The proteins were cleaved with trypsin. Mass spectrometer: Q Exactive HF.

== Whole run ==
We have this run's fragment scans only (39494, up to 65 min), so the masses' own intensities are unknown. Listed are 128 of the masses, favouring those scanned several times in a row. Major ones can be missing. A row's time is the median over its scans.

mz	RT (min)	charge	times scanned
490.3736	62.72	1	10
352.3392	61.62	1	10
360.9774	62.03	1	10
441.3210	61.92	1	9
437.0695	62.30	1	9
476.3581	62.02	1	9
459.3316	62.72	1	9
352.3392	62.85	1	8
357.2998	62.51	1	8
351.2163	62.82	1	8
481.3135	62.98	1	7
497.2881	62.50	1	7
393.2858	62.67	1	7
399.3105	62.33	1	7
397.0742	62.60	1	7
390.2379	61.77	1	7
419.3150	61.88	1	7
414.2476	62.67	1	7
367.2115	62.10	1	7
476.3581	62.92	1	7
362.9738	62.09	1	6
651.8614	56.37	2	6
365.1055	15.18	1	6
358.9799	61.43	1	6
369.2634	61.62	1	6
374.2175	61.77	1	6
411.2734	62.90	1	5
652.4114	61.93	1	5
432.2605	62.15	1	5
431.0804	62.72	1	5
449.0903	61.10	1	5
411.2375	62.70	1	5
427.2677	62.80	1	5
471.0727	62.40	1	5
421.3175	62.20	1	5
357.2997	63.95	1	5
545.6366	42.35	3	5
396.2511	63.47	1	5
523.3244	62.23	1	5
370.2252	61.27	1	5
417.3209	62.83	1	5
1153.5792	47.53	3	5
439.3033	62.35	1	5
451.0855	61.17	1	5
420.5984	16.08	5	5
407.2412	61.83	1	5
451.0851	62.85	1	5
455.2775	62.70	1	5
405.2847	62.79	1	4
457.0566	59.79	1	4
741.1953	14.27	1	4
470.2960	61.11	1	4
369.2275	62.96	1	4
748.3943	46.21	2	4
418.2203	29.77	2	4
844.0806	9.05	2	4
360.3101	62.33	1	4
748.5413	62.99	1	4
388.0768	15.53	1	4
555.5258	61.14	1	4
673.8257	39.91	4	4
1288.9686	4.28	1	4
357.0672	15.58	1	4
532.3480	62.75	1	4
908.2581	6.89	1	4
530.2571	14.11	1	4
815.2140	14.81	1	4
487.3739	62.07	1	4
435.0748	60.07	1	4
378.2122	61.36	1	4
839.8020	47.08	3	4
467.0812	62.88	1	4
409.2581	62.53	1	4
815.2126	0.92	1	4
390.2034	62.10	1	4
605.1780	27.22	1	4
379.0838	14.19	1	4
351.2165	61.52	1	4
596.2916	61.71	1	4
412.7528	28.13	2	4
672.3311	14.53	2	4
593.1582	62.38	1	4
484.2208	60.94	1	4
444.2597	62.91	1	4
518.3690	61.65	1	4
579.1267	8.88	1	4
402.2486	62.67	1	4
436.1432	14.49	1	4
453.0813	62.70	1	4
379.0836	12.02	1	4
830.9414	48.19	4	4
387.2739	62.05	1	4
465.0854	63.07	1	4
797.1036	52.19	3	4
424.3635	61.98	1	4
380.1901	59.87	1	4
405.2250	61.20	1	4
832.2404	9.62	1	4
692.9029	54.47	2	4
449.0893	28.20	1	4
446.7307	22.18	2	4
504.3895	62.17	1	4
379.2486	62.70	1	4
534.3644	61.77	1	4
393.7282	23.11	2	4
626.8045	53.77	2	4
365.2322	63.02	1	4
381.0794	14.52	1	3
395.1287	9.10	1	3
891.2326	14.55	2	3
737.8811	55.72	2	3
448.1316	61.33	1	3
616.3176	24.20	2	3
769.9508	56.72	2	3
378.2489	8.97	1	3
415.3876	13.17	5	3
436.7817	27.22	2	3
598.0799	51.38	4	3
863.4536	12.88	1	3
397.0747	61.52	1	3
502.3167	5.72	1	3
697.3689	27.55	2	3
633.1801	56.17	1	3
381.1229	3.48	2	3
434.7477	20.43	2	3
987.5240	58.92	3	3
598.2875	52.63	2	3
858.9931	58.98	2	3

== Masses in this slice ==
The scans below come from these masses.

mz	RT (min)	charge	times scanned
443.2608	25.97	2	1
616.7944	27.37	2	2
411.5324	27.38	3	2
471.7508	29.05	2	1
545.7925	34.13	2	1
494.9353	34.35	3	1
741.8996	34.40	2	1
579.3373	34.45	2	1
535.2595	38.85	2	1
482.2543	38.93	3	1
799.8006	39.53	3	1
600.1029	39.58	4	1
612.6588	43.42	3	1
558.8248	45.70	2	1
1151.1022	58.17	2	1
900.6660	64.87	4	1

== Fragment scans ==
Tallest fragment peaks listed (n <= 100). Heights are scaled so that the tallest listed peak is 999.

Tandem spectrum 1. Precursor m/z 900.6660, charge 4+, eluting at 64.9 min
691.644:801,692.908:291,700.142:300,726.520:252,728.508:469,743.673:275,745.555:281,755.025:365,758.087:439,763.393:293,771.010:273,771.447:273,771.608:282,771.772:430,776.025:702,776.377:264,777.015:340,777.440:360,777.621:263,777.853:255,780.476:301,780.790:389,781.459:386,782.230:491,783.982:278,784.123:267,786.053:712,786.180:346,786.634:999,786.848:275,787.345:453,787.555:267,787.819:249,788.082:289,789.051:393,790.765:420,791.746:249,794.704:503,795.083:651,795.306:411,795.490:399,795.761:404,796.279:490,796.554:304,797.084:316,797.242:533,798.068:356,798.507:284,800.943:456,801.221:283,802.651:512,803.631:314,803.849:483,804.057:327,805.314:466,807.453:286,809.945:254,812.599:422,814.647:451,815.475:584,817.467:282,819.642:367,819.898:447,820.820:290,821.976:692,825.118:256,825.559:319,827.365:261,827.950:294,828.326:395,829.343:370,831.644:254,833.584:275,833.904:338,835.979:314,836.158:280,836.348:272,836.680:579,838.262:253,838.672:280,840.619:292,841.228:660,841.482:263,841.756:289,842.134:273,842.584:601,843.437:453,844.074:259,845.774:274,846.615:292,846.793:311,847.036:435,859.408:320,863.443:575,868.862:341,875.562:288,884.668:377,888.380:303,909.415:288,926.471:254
Peptide matches: no peptide assigned

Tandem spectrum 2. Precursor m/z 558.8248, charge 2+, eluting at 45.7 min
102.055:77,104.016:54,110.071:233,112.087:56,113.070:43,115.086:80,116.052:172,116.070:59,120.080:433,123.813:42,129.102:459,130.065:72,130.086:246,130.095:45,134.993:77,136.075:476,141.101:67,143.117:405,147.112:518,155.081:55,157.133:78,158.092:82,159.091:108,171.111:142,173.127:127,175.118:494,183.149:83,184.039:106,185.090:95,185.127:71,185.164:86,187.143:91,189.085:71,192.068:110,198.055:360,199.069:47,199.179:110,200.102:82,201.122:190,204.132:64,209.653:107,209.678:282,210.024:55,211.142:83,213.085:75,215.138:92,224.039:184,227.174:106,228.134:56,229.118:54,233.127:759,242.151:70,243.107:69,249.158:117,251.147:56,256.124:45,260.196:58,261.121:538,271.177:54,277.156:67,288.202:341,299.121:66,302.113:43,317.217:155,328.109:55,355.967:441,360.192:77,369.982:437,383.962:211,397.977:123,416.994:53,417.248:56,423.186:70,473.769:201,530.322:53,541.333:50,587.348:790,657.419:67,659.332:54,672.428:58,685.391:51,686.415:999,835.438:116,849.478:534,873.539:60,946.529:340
Peptide matches:
  GLPYVGIEIR [99%]
Marked peaks:
m/z 175.12: y1
m/z 288.20: y2
m/z 417.25: y3
m/z 530.32: y4
m/z 587.35: y5
m/z 686.42: y6
m/z 849.48: y7
m/z 946.53: y8
m/z 473.77: y8²⁺
m/z 171.11: b2
m/z 158.09: y1-NH3
m/z 271.18: y2-NH3
m/z 143.12: a2
m/z 360.19: internal PYV
m/z 659.33: internal PYVGIE
m/z 102.06: immonium E
m/z 112.09: immonium R-NH3
m/z 136.08: immonium Y

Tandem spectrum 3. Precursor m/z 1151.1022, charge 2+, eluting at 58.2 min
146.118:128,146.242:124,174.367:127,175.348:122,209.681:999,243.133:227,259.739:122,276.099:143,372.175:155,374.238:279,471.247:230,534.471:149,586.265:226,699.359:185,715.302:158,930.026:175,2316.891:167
Peptide matches:
  LEEVDLIEANEAFAAQALAVGK [90%]
Marked peaks:
m/z 374.24: y4
m/z 243.13: b2
m/z 372.18: b3
m/z 471.25: b4
m/z 586.27: b5
m/z 699.36: b6

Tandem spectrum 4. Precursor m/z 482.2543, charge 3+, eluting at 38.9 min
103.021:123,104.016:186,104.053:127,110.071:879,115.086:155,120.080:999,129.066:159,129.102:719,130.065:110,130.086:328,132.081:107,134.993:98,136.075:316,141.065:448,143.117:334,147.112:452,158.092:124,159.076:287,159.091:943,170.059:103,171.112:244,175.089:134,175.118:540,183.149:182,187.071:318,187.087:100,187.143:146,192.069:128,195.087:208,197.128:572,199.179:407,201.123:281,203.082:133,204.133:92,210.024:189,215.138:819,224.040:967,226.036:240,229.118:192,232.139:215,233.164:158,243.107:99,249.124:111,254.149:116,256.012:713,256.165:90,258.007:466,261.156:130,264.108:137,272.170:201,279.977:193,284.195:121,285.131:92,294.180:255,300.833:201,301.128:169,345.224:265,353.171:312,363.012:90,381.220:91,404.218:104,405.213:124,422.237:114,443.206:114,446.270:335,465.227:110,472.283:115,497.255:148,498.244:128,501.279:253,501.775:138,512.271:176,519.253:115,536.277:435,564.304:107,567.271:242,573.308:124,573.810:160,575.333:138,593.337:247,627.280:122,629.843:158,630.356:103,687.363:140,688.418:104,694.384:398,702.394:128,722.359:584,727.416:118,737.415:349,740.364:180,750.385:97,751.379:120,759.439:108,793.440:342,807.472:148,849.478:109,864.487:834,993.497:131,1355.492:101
Peptide matches:
  ADLSGHGLTFTIGR [99%]
Marked peaks:
m/z 175.12: y1
m/z 232.14: y2
m/z 345.22: y3
m/z 446.27: y4
m/z 593.34: y5
m/z 694.38: y6
m/z 807.47: y7
m/z 864.49: y8
m/z 501.28: y9²⁺
m/z 573.31: y11²⁺
m/z 629.84: y12²⁺
m/z 687.36: y13²⁺
m/z 187.07: b2
m/z 751.38: b8
m/z 158.09: y1-NH3
m/z 575.33: y5-H2O
m/z 564.30: y11-H2O²⁺
m/z 159.08: a2
m/z 110.07: immonium H
m/z 120.08: immonium F
m/z 573.81: y11²⁺ iso1

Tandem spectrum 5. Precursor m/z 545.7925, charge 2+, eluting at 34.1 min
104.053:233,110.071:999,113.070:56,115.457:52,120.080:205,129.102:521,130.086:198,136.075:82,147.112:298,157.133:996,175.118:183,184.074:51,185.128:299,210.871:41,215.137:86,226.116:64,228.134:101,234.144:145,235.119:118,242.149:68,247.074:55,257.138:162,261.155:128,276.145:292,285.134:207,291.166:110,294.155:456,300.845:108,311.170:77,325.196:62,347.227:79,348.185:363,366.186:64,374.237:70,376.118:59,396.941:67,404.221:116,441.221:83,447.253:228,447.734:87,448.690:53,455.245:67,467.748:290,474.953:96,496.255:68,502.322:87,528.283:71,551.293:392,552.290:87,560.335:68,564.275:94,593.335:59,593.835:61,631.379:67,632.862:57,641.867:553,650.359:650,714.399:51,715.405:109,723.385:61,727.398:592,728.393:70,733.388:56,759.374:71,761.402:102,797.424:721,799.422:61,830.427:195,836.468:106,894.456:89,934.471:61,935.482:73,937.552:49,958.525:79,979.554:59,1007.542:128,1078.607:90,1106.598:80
Peptide matches:
  GVHFVFATGR [99%]
Marked peaks:
m/z 175.12: y1
m/z 404.22: y4
m/z 551.29: y5
m/z 650.36: y6
m/z 797.42: y7
m/z 934.47: y8
m/z 467.75: y8²⁺
m/z 294.16: b3
m/z 441.22: b4
m/z 276.15: b3-H2O
m/z 129.10: a2
m/z 110.07: immonium H
m/z 120.08: immonium F
m/z 935.48: y8 iso1
Further peaks fit a co-eluting peptide: ALGNPARPMVAIVGGSK [z=3] - y1 147.11, b2 185.13, y2 234.14, b3 242.15, y3 291.17, y4 348.19, y5 447.25, y6 560.34, y7 631.38, b10 1007.54

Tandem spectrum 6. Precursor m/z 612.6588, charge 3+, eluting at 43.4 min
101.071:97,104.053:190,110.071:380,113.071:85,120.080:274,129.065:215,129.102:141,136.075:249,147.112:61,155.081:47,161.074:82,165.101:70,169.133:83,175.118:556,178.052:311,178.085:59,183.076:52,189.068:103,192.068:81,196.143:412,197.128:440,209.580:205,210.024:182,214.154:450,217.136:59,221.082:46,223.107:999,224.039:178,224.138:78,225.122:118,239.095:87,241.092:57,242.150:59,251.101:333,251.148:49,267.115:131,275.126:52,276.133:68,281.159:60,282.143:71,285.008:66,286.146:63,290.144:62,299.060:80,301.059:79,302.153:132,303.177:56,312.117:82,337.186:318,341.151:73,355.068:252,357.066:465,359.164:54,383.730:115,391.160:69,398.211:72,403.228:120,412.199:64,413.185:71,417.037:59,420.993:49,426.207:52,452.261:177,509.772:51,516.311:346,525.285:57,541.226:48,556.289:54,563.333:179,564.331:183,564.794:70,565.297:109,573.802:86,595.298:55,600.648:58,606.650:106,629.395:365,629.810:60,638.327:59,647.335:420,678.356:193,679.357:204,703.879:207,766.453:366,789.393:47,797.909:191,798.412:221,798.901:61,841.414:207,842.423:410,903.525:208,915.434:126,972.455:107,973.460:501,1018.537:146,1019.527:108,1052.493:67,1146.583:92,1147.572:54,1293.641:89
Peptide matches:
  QIGMIFQDHHLLLDR [99%]
Marked peaks:
m/z 175.12: y1
m/z 290.14: y2
m/z 403.23: y3
m/z 516.31: y4
m/z 629.40: y5
m/z 766.45: y6
m/z 383.73: y6²⁺
m/z 452.26: y7²⁺
m/z 1018.54: y8
m/z 509.77: y8²⁺
m/z 573.80: y9²⁺
m/z 647.34: y10²⁺
m/z 703.88: y11²⁺
m/z 797.91: y13²⁺
m/z 242.15: b2
m/z 564.79: y9-H2O²⁺
m/z 638.33: y10-H2O²⁺
m/z 789.39: y13-NH3²⁺
m/z 224.14: b2-H2O
m/z 225.12: b2-NH3
m/z 281.16: b3-H2O
m/z 282.14: b3-NH3
m/z 412.20: b4-H2O
m/z 413.19: b4-NH3
m/z 525.29: b5-H2O
m/z 915.43: b8-H2O
m/z 1052.49: b9-H2O
m/z 101.07: a1
m/z 214.15: a2
m/z 606.65: precursor-H2O³⁺
m/z 302.15: internal IGM
m/z 391.16: internal FQD
m/z 104.05: immonium M
m/z 110.07: immonium H
m/z 120.08: immonium F
m/z 798.41: y13²⁺ iso1

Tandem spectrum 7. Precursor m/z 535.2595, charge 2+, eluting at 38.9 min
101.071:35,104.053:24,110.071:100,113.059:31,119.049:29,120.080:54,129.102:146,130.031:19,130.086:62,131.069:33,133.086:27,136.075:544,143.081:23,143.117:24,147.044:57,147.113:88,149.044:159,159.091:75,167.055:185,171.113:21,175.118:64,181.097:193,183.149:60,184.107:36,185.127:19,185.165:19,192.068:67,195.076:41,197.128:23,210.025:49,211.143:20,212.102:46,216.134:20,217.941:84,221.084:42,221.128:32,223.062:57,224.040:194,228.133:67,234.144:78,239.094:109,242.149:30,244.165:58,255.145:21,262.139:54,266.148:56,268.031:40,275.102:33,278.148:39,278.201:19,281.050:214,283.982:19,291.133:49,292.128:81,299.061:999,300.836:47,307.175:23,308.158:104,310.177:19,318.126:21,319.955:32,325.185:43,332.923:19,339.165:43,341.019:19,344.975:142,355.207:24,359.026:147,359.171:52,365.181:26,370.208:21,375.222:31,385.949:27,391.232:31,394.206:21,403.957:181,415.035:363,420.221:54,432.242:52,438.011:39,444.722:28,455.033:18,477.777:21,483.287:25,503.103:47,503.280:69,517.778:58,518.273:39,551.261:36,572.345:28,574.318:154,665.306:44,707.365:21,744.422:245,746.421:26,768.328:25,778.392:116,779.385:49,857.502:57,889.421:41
Peptide matches:
  YQLNMWSK [99%]
Marked peaks:
m/z 147.11: y1
m/z 234.14: y2
m/z 420.22: y3
m/z 551.26: y4
m/z 665.31: y5
m/z 778.39: y6
m/z 292.13: b2
m/z 129.10: y1-H2O
m/z 130.09: y1-NH3
m/z 216.13: y2-H2O
m/z 889.42: y7-NH3
m/z 444.72: y7-H2O²⁺
m/z 275.10: b2-NH3
m/z 101.07: immonium Q
m/z 104.05: immonium M
m/z 136.08: immonium Y
m/z 159.09: immonium W
Further peaks fit a co-eluting peptide: NPLGLAAGLDK [z=2] - b2 212.10, y2 262.14, b3 325.19, y3 375.22, y4 432.24, y5 503.28, y6 574.32, y8 744.42, y9 857.50

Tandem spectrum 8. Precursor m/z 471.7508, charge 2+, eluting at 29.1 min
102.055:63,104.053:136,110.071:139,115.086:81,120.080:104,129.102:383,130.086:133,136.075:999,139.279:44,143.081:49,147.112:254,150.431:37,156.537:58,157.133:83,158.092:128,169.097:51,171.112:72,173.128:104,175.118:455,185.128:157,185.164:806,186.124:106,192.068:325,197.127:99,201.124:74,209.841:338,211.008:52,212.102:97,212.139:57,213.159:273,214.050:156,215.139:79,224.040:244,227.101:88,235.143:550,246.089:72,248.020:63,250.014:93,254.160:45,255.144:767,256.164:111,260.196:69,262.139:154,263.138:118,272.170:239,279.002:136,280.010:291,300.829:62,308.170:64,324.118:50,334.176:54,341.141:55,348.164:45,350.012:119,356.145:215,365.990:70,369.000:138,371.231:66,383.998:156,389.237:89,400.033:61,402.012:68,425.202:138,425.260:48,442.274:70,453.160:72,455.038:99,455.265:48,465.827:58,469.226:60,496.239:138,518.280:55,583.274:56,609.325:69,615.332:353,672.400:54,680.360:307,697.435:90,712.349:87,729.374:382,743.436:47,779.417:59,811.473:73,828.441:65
Peptide matches:
  YVALAYDK [99%]
Marked peaks:
m/z 147.11: y1
m/z 262.14: y2
m/z 425.20: y3
m/z 496.24: y4
m/z 609.33: y5
m/z 680.36: y6
m/z 263.14: b2
m/z 334.18: b3
m/z 129.10: y1-H2O
m/z 130.09: y1-NH3
m/z 235.14: a2
m/z 256.16: internal ALA
m/z 136.08: immonium Y
Further peaks fit a co-eluting peptide: LVNPEELK [z=2] - b2 213.16, y2 260.20, y3 389.24, y4 518.28, y5 615.33, y6 729.37, y7 828.44

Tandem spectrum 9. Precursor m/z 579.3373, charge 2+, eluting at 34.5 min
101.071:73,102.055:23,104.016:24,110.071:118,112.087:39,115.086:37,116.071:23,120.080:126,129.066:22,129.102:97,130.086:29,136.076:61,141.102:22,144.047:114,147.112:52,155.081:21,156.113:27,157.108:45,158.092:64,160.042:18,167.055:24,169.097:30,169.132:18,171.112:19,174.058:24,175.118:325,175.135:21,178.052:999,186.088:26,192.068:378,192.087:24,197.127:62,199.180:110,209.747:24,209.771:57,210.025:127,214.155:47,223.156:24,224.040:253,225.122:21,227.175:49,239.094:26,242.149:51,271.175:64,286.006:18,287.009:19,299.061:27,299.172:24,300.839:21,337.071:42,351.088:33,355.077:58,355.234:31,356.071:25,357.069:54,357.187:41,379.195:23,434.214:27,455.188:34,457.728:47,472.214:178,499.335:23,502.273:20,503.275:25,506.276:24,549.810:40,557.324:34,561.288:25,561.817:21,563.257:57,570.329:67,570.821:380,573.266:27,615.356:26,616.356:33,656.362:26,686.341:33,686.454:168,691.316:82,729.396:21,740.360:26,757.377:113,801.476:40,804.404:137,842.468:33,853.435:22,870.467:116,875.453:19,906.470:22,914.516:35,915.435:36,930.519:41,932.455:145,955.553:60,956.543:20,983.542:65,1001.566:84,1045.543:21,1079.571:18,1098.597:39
Peptide matches:
  RAEDTLALLR [99%]
Marked peaks:
m/z 175.12: y1
m/z 686.45: y6
m/z 801.48: y7
m/z 930.52: y8
m/z 1001.57: y9
m/z 357.19: b3
m/z 472.21: b4
m/z 573.27: b5
m/z 686.34: b6
m/z 757.38: b7
m/z 379.20: b7²⁺
m/z 870.47: b8
m/z 983.54: b9
m/z 157.11: y1-H2O
m/z 158.09: y1-NH3
m/z 271.18: y2-NH3
m/z 455.19: b4-NH3
m/z 740.36: b7-NH3
m/z 853.44: b8-NH3
m/z 842.47: a8
m/z 955.55: a9
m/z 570.33: precursor-H2O²⁺
m/z 570.82: precursor-NH3²⁺
m/z 102.06: immonium E
m/z 112.09: immonium R-NH3

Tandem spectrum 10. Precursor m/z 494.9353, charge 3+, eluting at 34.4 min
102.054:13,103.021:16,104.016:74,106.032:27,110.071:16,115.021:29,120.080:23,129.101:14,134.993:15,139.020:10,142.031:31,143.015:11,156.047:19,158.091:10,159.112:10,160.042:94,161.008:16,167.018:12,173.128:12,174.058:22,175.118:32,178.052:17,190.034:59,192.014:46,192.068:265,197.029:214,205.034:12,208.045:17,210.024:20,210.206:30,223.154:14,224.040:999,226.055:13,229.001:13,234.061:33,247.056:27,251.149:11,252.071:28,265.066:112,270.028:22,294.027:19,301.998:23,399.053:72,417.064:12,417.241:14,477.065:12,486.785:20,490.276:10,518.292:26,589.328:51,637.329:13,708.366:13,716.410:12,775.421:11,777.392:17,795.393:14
Peptide matches:
  HIGLSEASVATLER [90%]
Marked peaks:
m/z 175.12: y1
m/z 417.24: y3
m/z 518.29: y4
m/z 589.33: y5
m/z 775.42: y7
m/z 251.15: b2
m/z 637.33: b6
m/z 708.37: b7
m/z 795.39: b8
m/z 158.09: y1-NH3
m/z 490.28: b5-H2O
m/z 777.39: b8-H2O
m/z 223.15: a2
m/z 102.05: immonium E
m/z 110.07: immonium H

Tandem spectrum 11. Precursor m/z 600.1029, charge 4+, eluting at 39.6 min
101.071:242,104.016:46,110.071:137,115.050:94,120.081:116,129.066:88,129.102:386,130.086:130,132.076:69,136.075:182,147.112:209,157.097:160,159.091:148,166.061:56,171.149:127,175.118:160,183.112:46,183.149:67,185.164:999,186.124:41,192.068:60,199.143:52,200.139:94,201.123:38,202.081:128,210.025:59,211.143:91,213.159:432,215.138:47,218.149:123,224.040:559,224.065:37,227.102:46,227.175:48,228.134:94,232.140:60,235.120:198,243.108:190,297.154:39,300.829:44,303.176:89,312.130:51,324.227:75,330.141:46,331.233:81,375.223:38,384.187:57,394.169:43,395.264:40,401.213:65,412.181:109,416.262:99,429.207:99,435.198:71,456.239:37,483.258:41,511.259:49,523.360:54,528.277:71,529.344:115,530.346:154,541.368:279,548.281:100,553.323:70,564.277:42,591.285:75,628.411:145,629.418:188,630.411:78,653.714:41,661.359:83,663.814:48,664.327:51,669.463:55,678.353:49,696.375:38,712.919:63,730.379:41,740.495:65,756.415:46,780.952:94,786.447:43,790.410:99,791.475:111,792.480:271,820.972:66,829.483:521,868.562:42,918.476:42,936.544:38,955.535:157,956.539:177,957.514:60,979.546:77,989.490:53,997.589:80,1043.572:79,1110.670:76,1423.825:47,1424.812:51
Peptide matches:
  LVVGASNVPHAEILEQAKPILAK [99%]
Marked peaks:
m/z 147.11: y1
m/z 218.15: y2
m/z 331.23: y3
m/z 541.37: y5
m/z 669.46: y6
m/z 740.50: y7
m/z 868.56: y8
m/z 997.59: y9
m/z 1110.67: y10
m/z 1423.83: y13
m/z 780.95: y14²⁺
m/z 829.48: y15²⁺
m/z 553.32: y15³⁺
m/z 979.55: y18²⁺
m/z 1043.57: y20²⁺
m/z 213.16: b2
m/z 129.10: y1-H2O
m/z 130.09: y1-NH3
m/z 200.14: y2-H2O
m/z 201.12: y2-NH3
m/z 820.97: y15-NH3²⁺
m/z 956.54: b10-H2O
m/z 957.51: b10-NH3
m/z 756.42: b15-H2O²⁺
m/z 185.16: a2
m/z 228.13: internal VGA
m/z 324.23: internal PIL
m/z 330.14: internal GASN
m/z 395.26: internal PILA
m/z 435.20: internal PHAE
m/z 548.28: internal PHAEI
m/z 661.36: internal PHAEIL
m/z 101.07: immonium Q
m/z 110.07: immonium H
Further peaks fit a co-eluting peptide: GGQYYVIIAGR [z=2] - b2 115.05, y1 175.12, y2 232.14, b3 243.11, y3 303.18, y4 416.26, y5 529.34, y6 628.41, y7 791.48

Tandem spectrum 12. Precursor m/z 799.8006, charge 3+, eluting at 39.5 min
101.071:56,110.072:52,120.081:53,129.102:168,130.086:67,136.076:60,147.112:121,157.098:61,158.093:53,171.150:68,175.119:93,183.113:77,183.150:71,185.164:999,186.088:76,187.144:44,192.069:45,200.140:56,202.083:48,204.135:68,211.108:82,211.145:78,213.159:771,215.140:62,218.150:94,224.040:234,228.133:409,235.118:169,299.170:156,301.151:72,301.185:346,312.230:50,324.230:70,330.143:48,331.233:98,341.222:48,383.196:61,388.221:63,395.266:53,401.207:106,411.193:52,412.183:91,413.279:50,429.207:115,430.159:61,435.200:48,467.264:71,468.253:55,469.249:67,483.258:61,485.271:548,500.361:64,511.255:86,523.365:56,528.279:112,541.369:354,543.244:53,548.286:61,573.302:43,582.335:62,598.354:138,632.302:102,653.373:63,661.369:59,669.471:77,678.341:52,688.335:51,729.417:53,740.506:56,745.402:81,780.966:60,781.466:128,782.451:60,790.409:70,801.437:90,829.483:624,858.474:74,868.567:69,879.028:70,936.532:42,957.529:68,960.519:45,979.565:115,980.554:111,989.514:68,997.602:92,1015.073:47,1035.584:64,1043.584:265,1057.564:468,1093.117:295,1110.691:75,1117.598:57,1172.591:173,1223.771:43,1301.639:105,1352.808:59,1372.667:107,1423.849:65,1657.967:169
Same neutral mass as scan 11, at another charge and at about the same time. The peaks in common include that scan's y8, y9, y10, y13, y14²⁺, y15²⁺, y18²⁺ and y20²⁺.
Peptide matches:
  LVVGASNVPHAEILEQAKPILAK [99%]
Marked peaks:
m/z 147.11: y1
m/z 218.15: y2
m/z 331.23: y3
m/z 541.37: y5
m/z 669.47: y6
m/z 740.51: y7
m/z 868.57: y8
m/z 997.60: y9
m/z 1110.69: y10
m/z 1223.77: y11
m/z 1352.81: y12
m/z 1423.85: y13
m/z 780.97: y14²⁺
m/z 1657.97: y15
m/z 829.48: y15²⁺
m/z 879.03: y16²⁺
m/z 979.57: y18²⁺
m/z 1015.07: y19²⁺
m/z 1043.58: y20²⁺
m/z 1093.12: y21²⁺
m/z 213.16: b2
m/z 312.23: b3
m/z 129.10: y1-H2O
m/z 130.09: y1-NH3
m/z 200.14: y2-H2O
m/z 185.16: a2
m/z 157.10: internal VG
m/z 183.15: internal PI-CO
m/z 202.08: internal SN
m/z 211.15: internal PI
m/z 235.12: internal PH
m/z 301.15: internal SNV
m/z 324.23: internal PIL
m/z 395.27: internal PILA
m/z 435.20: internal PHAE
m/z 548.29: internal PHAEI
m/z 661.37: internal PHAEIL
m/z 101.07: immonium Q
m/z 110.07: immonium H
Further peaks fit a co-eluting peptide: INAEDPNTFLPSPGK [z=2] - y2 204.14, b2 228.13, b3 299.17, y3 301.19, y4 388.22, y5 485.27, y6 598.35, y9 960.52, y10 1057.56, y11 1172.59, y12 1301.64, y13 1372.67

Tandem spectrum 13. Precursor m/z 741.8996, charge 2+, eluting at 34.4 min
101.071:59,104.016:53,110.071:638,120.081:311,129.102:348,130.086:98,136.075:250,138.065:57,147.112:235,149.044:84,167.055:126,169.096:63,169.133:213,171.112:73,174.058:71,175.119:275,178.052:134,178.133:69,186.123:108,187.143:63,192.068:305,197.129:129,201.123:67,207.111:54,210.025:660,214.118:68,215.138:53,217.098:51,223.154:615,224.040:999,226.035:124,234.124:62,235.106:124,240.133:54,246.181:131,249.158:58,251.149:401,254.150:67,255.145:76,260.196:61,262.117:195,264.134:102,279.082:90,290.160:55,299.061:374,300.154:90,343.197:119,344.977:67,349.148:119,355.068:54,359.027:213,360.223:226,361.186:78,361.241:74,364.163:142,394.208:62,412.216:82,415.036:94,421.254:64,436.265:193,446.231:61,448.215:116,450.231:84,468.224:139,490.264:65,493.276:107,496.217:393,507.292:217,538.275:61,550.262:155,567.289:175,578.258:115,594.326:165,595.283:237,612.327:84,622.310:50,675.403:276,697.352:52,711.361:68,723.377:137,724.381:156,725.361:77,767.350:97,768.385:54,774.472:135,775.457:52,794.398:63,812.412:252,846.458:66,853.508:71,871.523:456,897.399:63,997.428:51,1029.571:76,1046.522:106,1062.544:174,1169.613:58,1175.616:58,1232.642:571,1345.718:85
Peptide matches:
  HIGLSEASVATLER [90%]
Marked peaks:
m/z 175.12: y1
m/z 846.46: y8
m/z 1062.54: y10
m/z 1175.62: y11
m/z 1232.64: y12
m/z 1345.72: y13
m/z 251.15: b2
m/z 421.25: b4
m/z 290.16: b3-H2O
m/z 223.15: a2
m/z 110.07: immonium H

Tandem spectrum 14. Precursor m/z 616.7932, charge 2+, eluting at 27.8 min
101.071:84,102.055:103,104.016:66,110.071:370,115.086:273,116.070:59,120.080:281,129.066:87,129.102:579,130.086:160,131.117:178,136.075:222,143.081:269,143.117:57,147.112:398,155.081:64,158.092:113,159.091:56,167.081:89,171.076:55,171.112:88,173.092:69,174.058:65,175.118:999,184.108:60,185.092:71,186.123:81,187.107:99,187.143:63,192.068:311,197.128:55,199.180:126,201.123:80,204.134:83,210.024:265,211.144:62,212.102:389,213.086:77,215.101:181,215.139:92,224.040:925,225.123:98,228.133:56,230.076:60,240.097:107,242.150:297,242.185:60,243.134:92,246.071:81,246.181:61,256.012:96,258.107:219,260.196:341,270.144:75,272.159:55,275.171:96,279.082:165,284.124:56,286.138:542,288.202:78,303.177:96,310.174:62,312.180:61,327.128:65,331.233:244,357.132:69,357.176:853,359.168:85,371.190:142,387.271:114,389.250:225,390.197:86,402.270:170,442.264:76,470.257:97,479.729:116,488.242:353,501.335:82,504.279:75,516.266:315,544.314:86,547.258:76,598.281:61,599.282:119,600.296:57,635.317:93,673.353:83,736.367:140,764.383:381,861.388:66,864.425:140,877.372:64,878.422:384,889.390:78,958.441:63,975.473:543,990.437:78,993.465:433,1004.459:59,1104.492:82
Peptide matches:
  AADPNFTGFHR [99%]
Marked peaks:
m/z 175.12: y1
m/z 312.18: y2
m/z 516.27: y4
m/z 764.38: y6
m/z 878.42: y7
m/z 975.47: y8
m/z 488.24: y8²⁺
m/z 143.08: b2
m/z 258.11: b3
m/z 158.09: y1-NH3
m/z 861.39: y7-NH3
m/z 958.44: y8-NH3
m/z 479.73: y8-NH3²⁺
m/z 240.10: b3-H2O
m/z 115.09: a2
m/z 284.12: internal ADP
m/z 327.13: internal DPN
m/z 359.17: internal PNF
m/z 110.07: immonium H
m/z 120.08: immonium F

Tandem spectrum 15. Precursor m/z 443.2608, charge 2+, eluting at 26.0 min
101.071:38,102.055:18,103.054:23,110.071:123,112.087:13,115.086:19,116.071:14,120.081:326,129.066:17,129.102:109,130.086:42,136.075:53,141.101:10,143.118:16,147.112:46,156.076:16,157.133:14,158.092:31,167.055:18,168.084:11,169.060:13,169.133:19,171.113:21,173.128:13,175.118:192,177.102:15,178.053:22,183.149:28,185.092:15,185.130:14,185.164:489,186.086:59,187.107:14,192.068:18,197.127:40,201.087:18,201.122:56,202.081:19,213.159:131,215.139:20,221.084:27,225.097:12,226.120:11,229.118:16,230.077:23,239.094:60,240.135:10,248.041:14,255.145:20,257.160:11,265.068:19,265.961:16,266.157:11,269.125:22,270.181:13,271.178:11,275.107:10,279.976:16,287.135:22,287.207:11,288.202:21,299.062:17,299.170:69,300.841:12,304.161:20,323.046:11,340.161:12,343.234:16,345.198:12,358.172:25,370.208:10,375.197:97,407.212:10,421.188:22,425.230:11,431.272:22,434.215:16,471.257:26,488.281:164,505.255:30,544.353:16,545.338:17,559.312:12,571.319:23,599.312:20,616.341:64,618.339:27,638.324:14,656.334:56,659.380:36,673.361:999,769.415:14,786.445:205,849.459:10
Peptide matches:
  VLGQLAER [99%]
Marked peaks:
m/z 175.12: y1
m/z 304.16: y2
m/z 375.20: y3
m/z 488.28: y4
m/z 616.34: y5
m/z 673.36: y6
m/z 786.45: y7
m/z 213.16: b2
m/z 270.18: b3
m/z 158.09: y1-NH3
m/z 287.14: y2-NH3
m/z 358.17: y3-NH3
m/z 471.26: y4-NH3
m/z 599.31: y5-NH3
m/z 656.33: y6-NH3
m/z 769.42: y7-NH3
m/z 185.16: a2
m/z 143.12: internal LG-CO
m/z 171.11: internal LG
m/z 186.09: internal GQ
m/z 201.09: internal AE
m/z 299.17: internal LGQ
m/z 370.21: internal GQLA
m/z 101.07: immonium Q
m/z 102.06: immonium E
m/z 112.09: immonium R-NH3

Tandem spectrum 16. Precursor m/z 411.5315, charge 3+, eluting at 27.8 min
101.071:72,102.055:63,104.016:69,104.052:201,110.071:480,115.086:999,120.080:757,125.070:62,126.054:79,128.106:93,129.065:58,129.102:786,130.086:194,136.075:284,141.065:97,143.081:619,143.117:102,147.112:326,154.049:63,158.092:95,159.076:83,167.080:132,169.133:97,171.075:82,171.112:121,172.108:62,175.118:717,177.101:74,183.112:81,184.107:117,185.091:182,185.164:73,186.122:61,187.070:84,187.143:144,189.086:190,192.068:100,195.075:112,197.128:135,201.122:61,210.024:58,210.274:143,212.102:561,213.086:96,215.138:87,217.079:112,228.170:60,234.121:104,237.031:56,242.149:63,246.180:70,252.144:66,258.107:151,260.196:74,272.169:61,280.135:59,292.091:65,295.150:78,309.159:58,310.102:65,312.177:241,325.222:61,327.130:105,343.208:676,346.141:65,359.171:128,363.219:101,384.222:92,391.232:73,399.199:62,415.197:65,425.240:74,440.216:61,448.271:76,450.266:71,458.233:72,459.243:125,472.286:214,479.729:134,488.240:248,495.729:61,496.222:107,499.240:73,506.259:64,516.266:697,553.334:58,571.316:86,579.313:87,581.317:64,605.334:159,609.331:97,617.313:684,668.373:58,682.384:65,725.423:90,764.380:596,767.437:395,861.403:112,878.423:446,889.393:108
The same neutral mass as scan 14, at another charge and at about the same time. The peaks in common include scan 14's b2, b3, y1, y2, y4, y6, y7 and y8²⁺.
Peptide matches:
  AADPNFTGFHR [99%]
Marked peaks:
m/z 175.12: y1
m/z 312.18: y2
m/z 459.24: y3
m/z 516.27: y4
m/z 617.31: y5
m/z 309.16: y5²⁺
m/z 764.38: y6
m/z 878.42: y7
m/z 488.24: y8²⁺
m/z 143.08: b2
m/z 258.11: b3
m/z 158.09: y1-NH3
m/z 295.15: y2-NH3
m/z 499.24: y4-NH3
m/z 861.40: y7-NH3
m/z 479.73: y8-NH3²⁺
m/z 125.07: b2-H2O
m/z 115.09: a2
m/z 141.07: internal TG-H2O
m/z 159.08: internal TG
m/z 184.11: internal PN-CO
m/z 185.09: internal DP-CO
m/z 187.07: internal AD
m/z 212.10: internal PN
m/z 213.09: internal DP
m/z 327.13: internal DPN
m/z 359.17: internal PNF
m/z 110.07: immonium H
m/z 120.08: immonium F

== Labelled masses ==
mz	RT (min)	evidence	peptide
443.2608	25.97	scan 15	VLGQLAER
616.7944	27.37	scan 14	AADPNFTGFHR
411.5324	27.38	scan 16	AADPNFTGFHR
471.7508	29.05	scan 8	YVALAYDK
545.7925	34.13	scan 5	GVHFVFATGR
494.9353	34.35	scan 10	HIGLSEASVATLER
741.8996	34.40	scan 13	HIGLSEASVATLER
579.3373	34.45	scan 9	RAEDTLALLR
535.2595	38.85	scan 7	YQLNMWSK
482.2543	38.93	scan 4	ADLSGHGLTFTIGR
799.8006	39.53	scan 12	LVVGASNVPHAEILEQAKPILAK
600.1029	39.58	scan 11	LVVGASNVPHAEILEQAKPILAK
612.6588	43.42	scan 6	QIGMIFQDHHLLLDR
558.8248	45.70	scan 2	GLPYVGIEIR
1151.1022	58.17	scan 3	LEEVDLIEANEAFAAQALAVGK
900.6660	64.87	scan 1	no label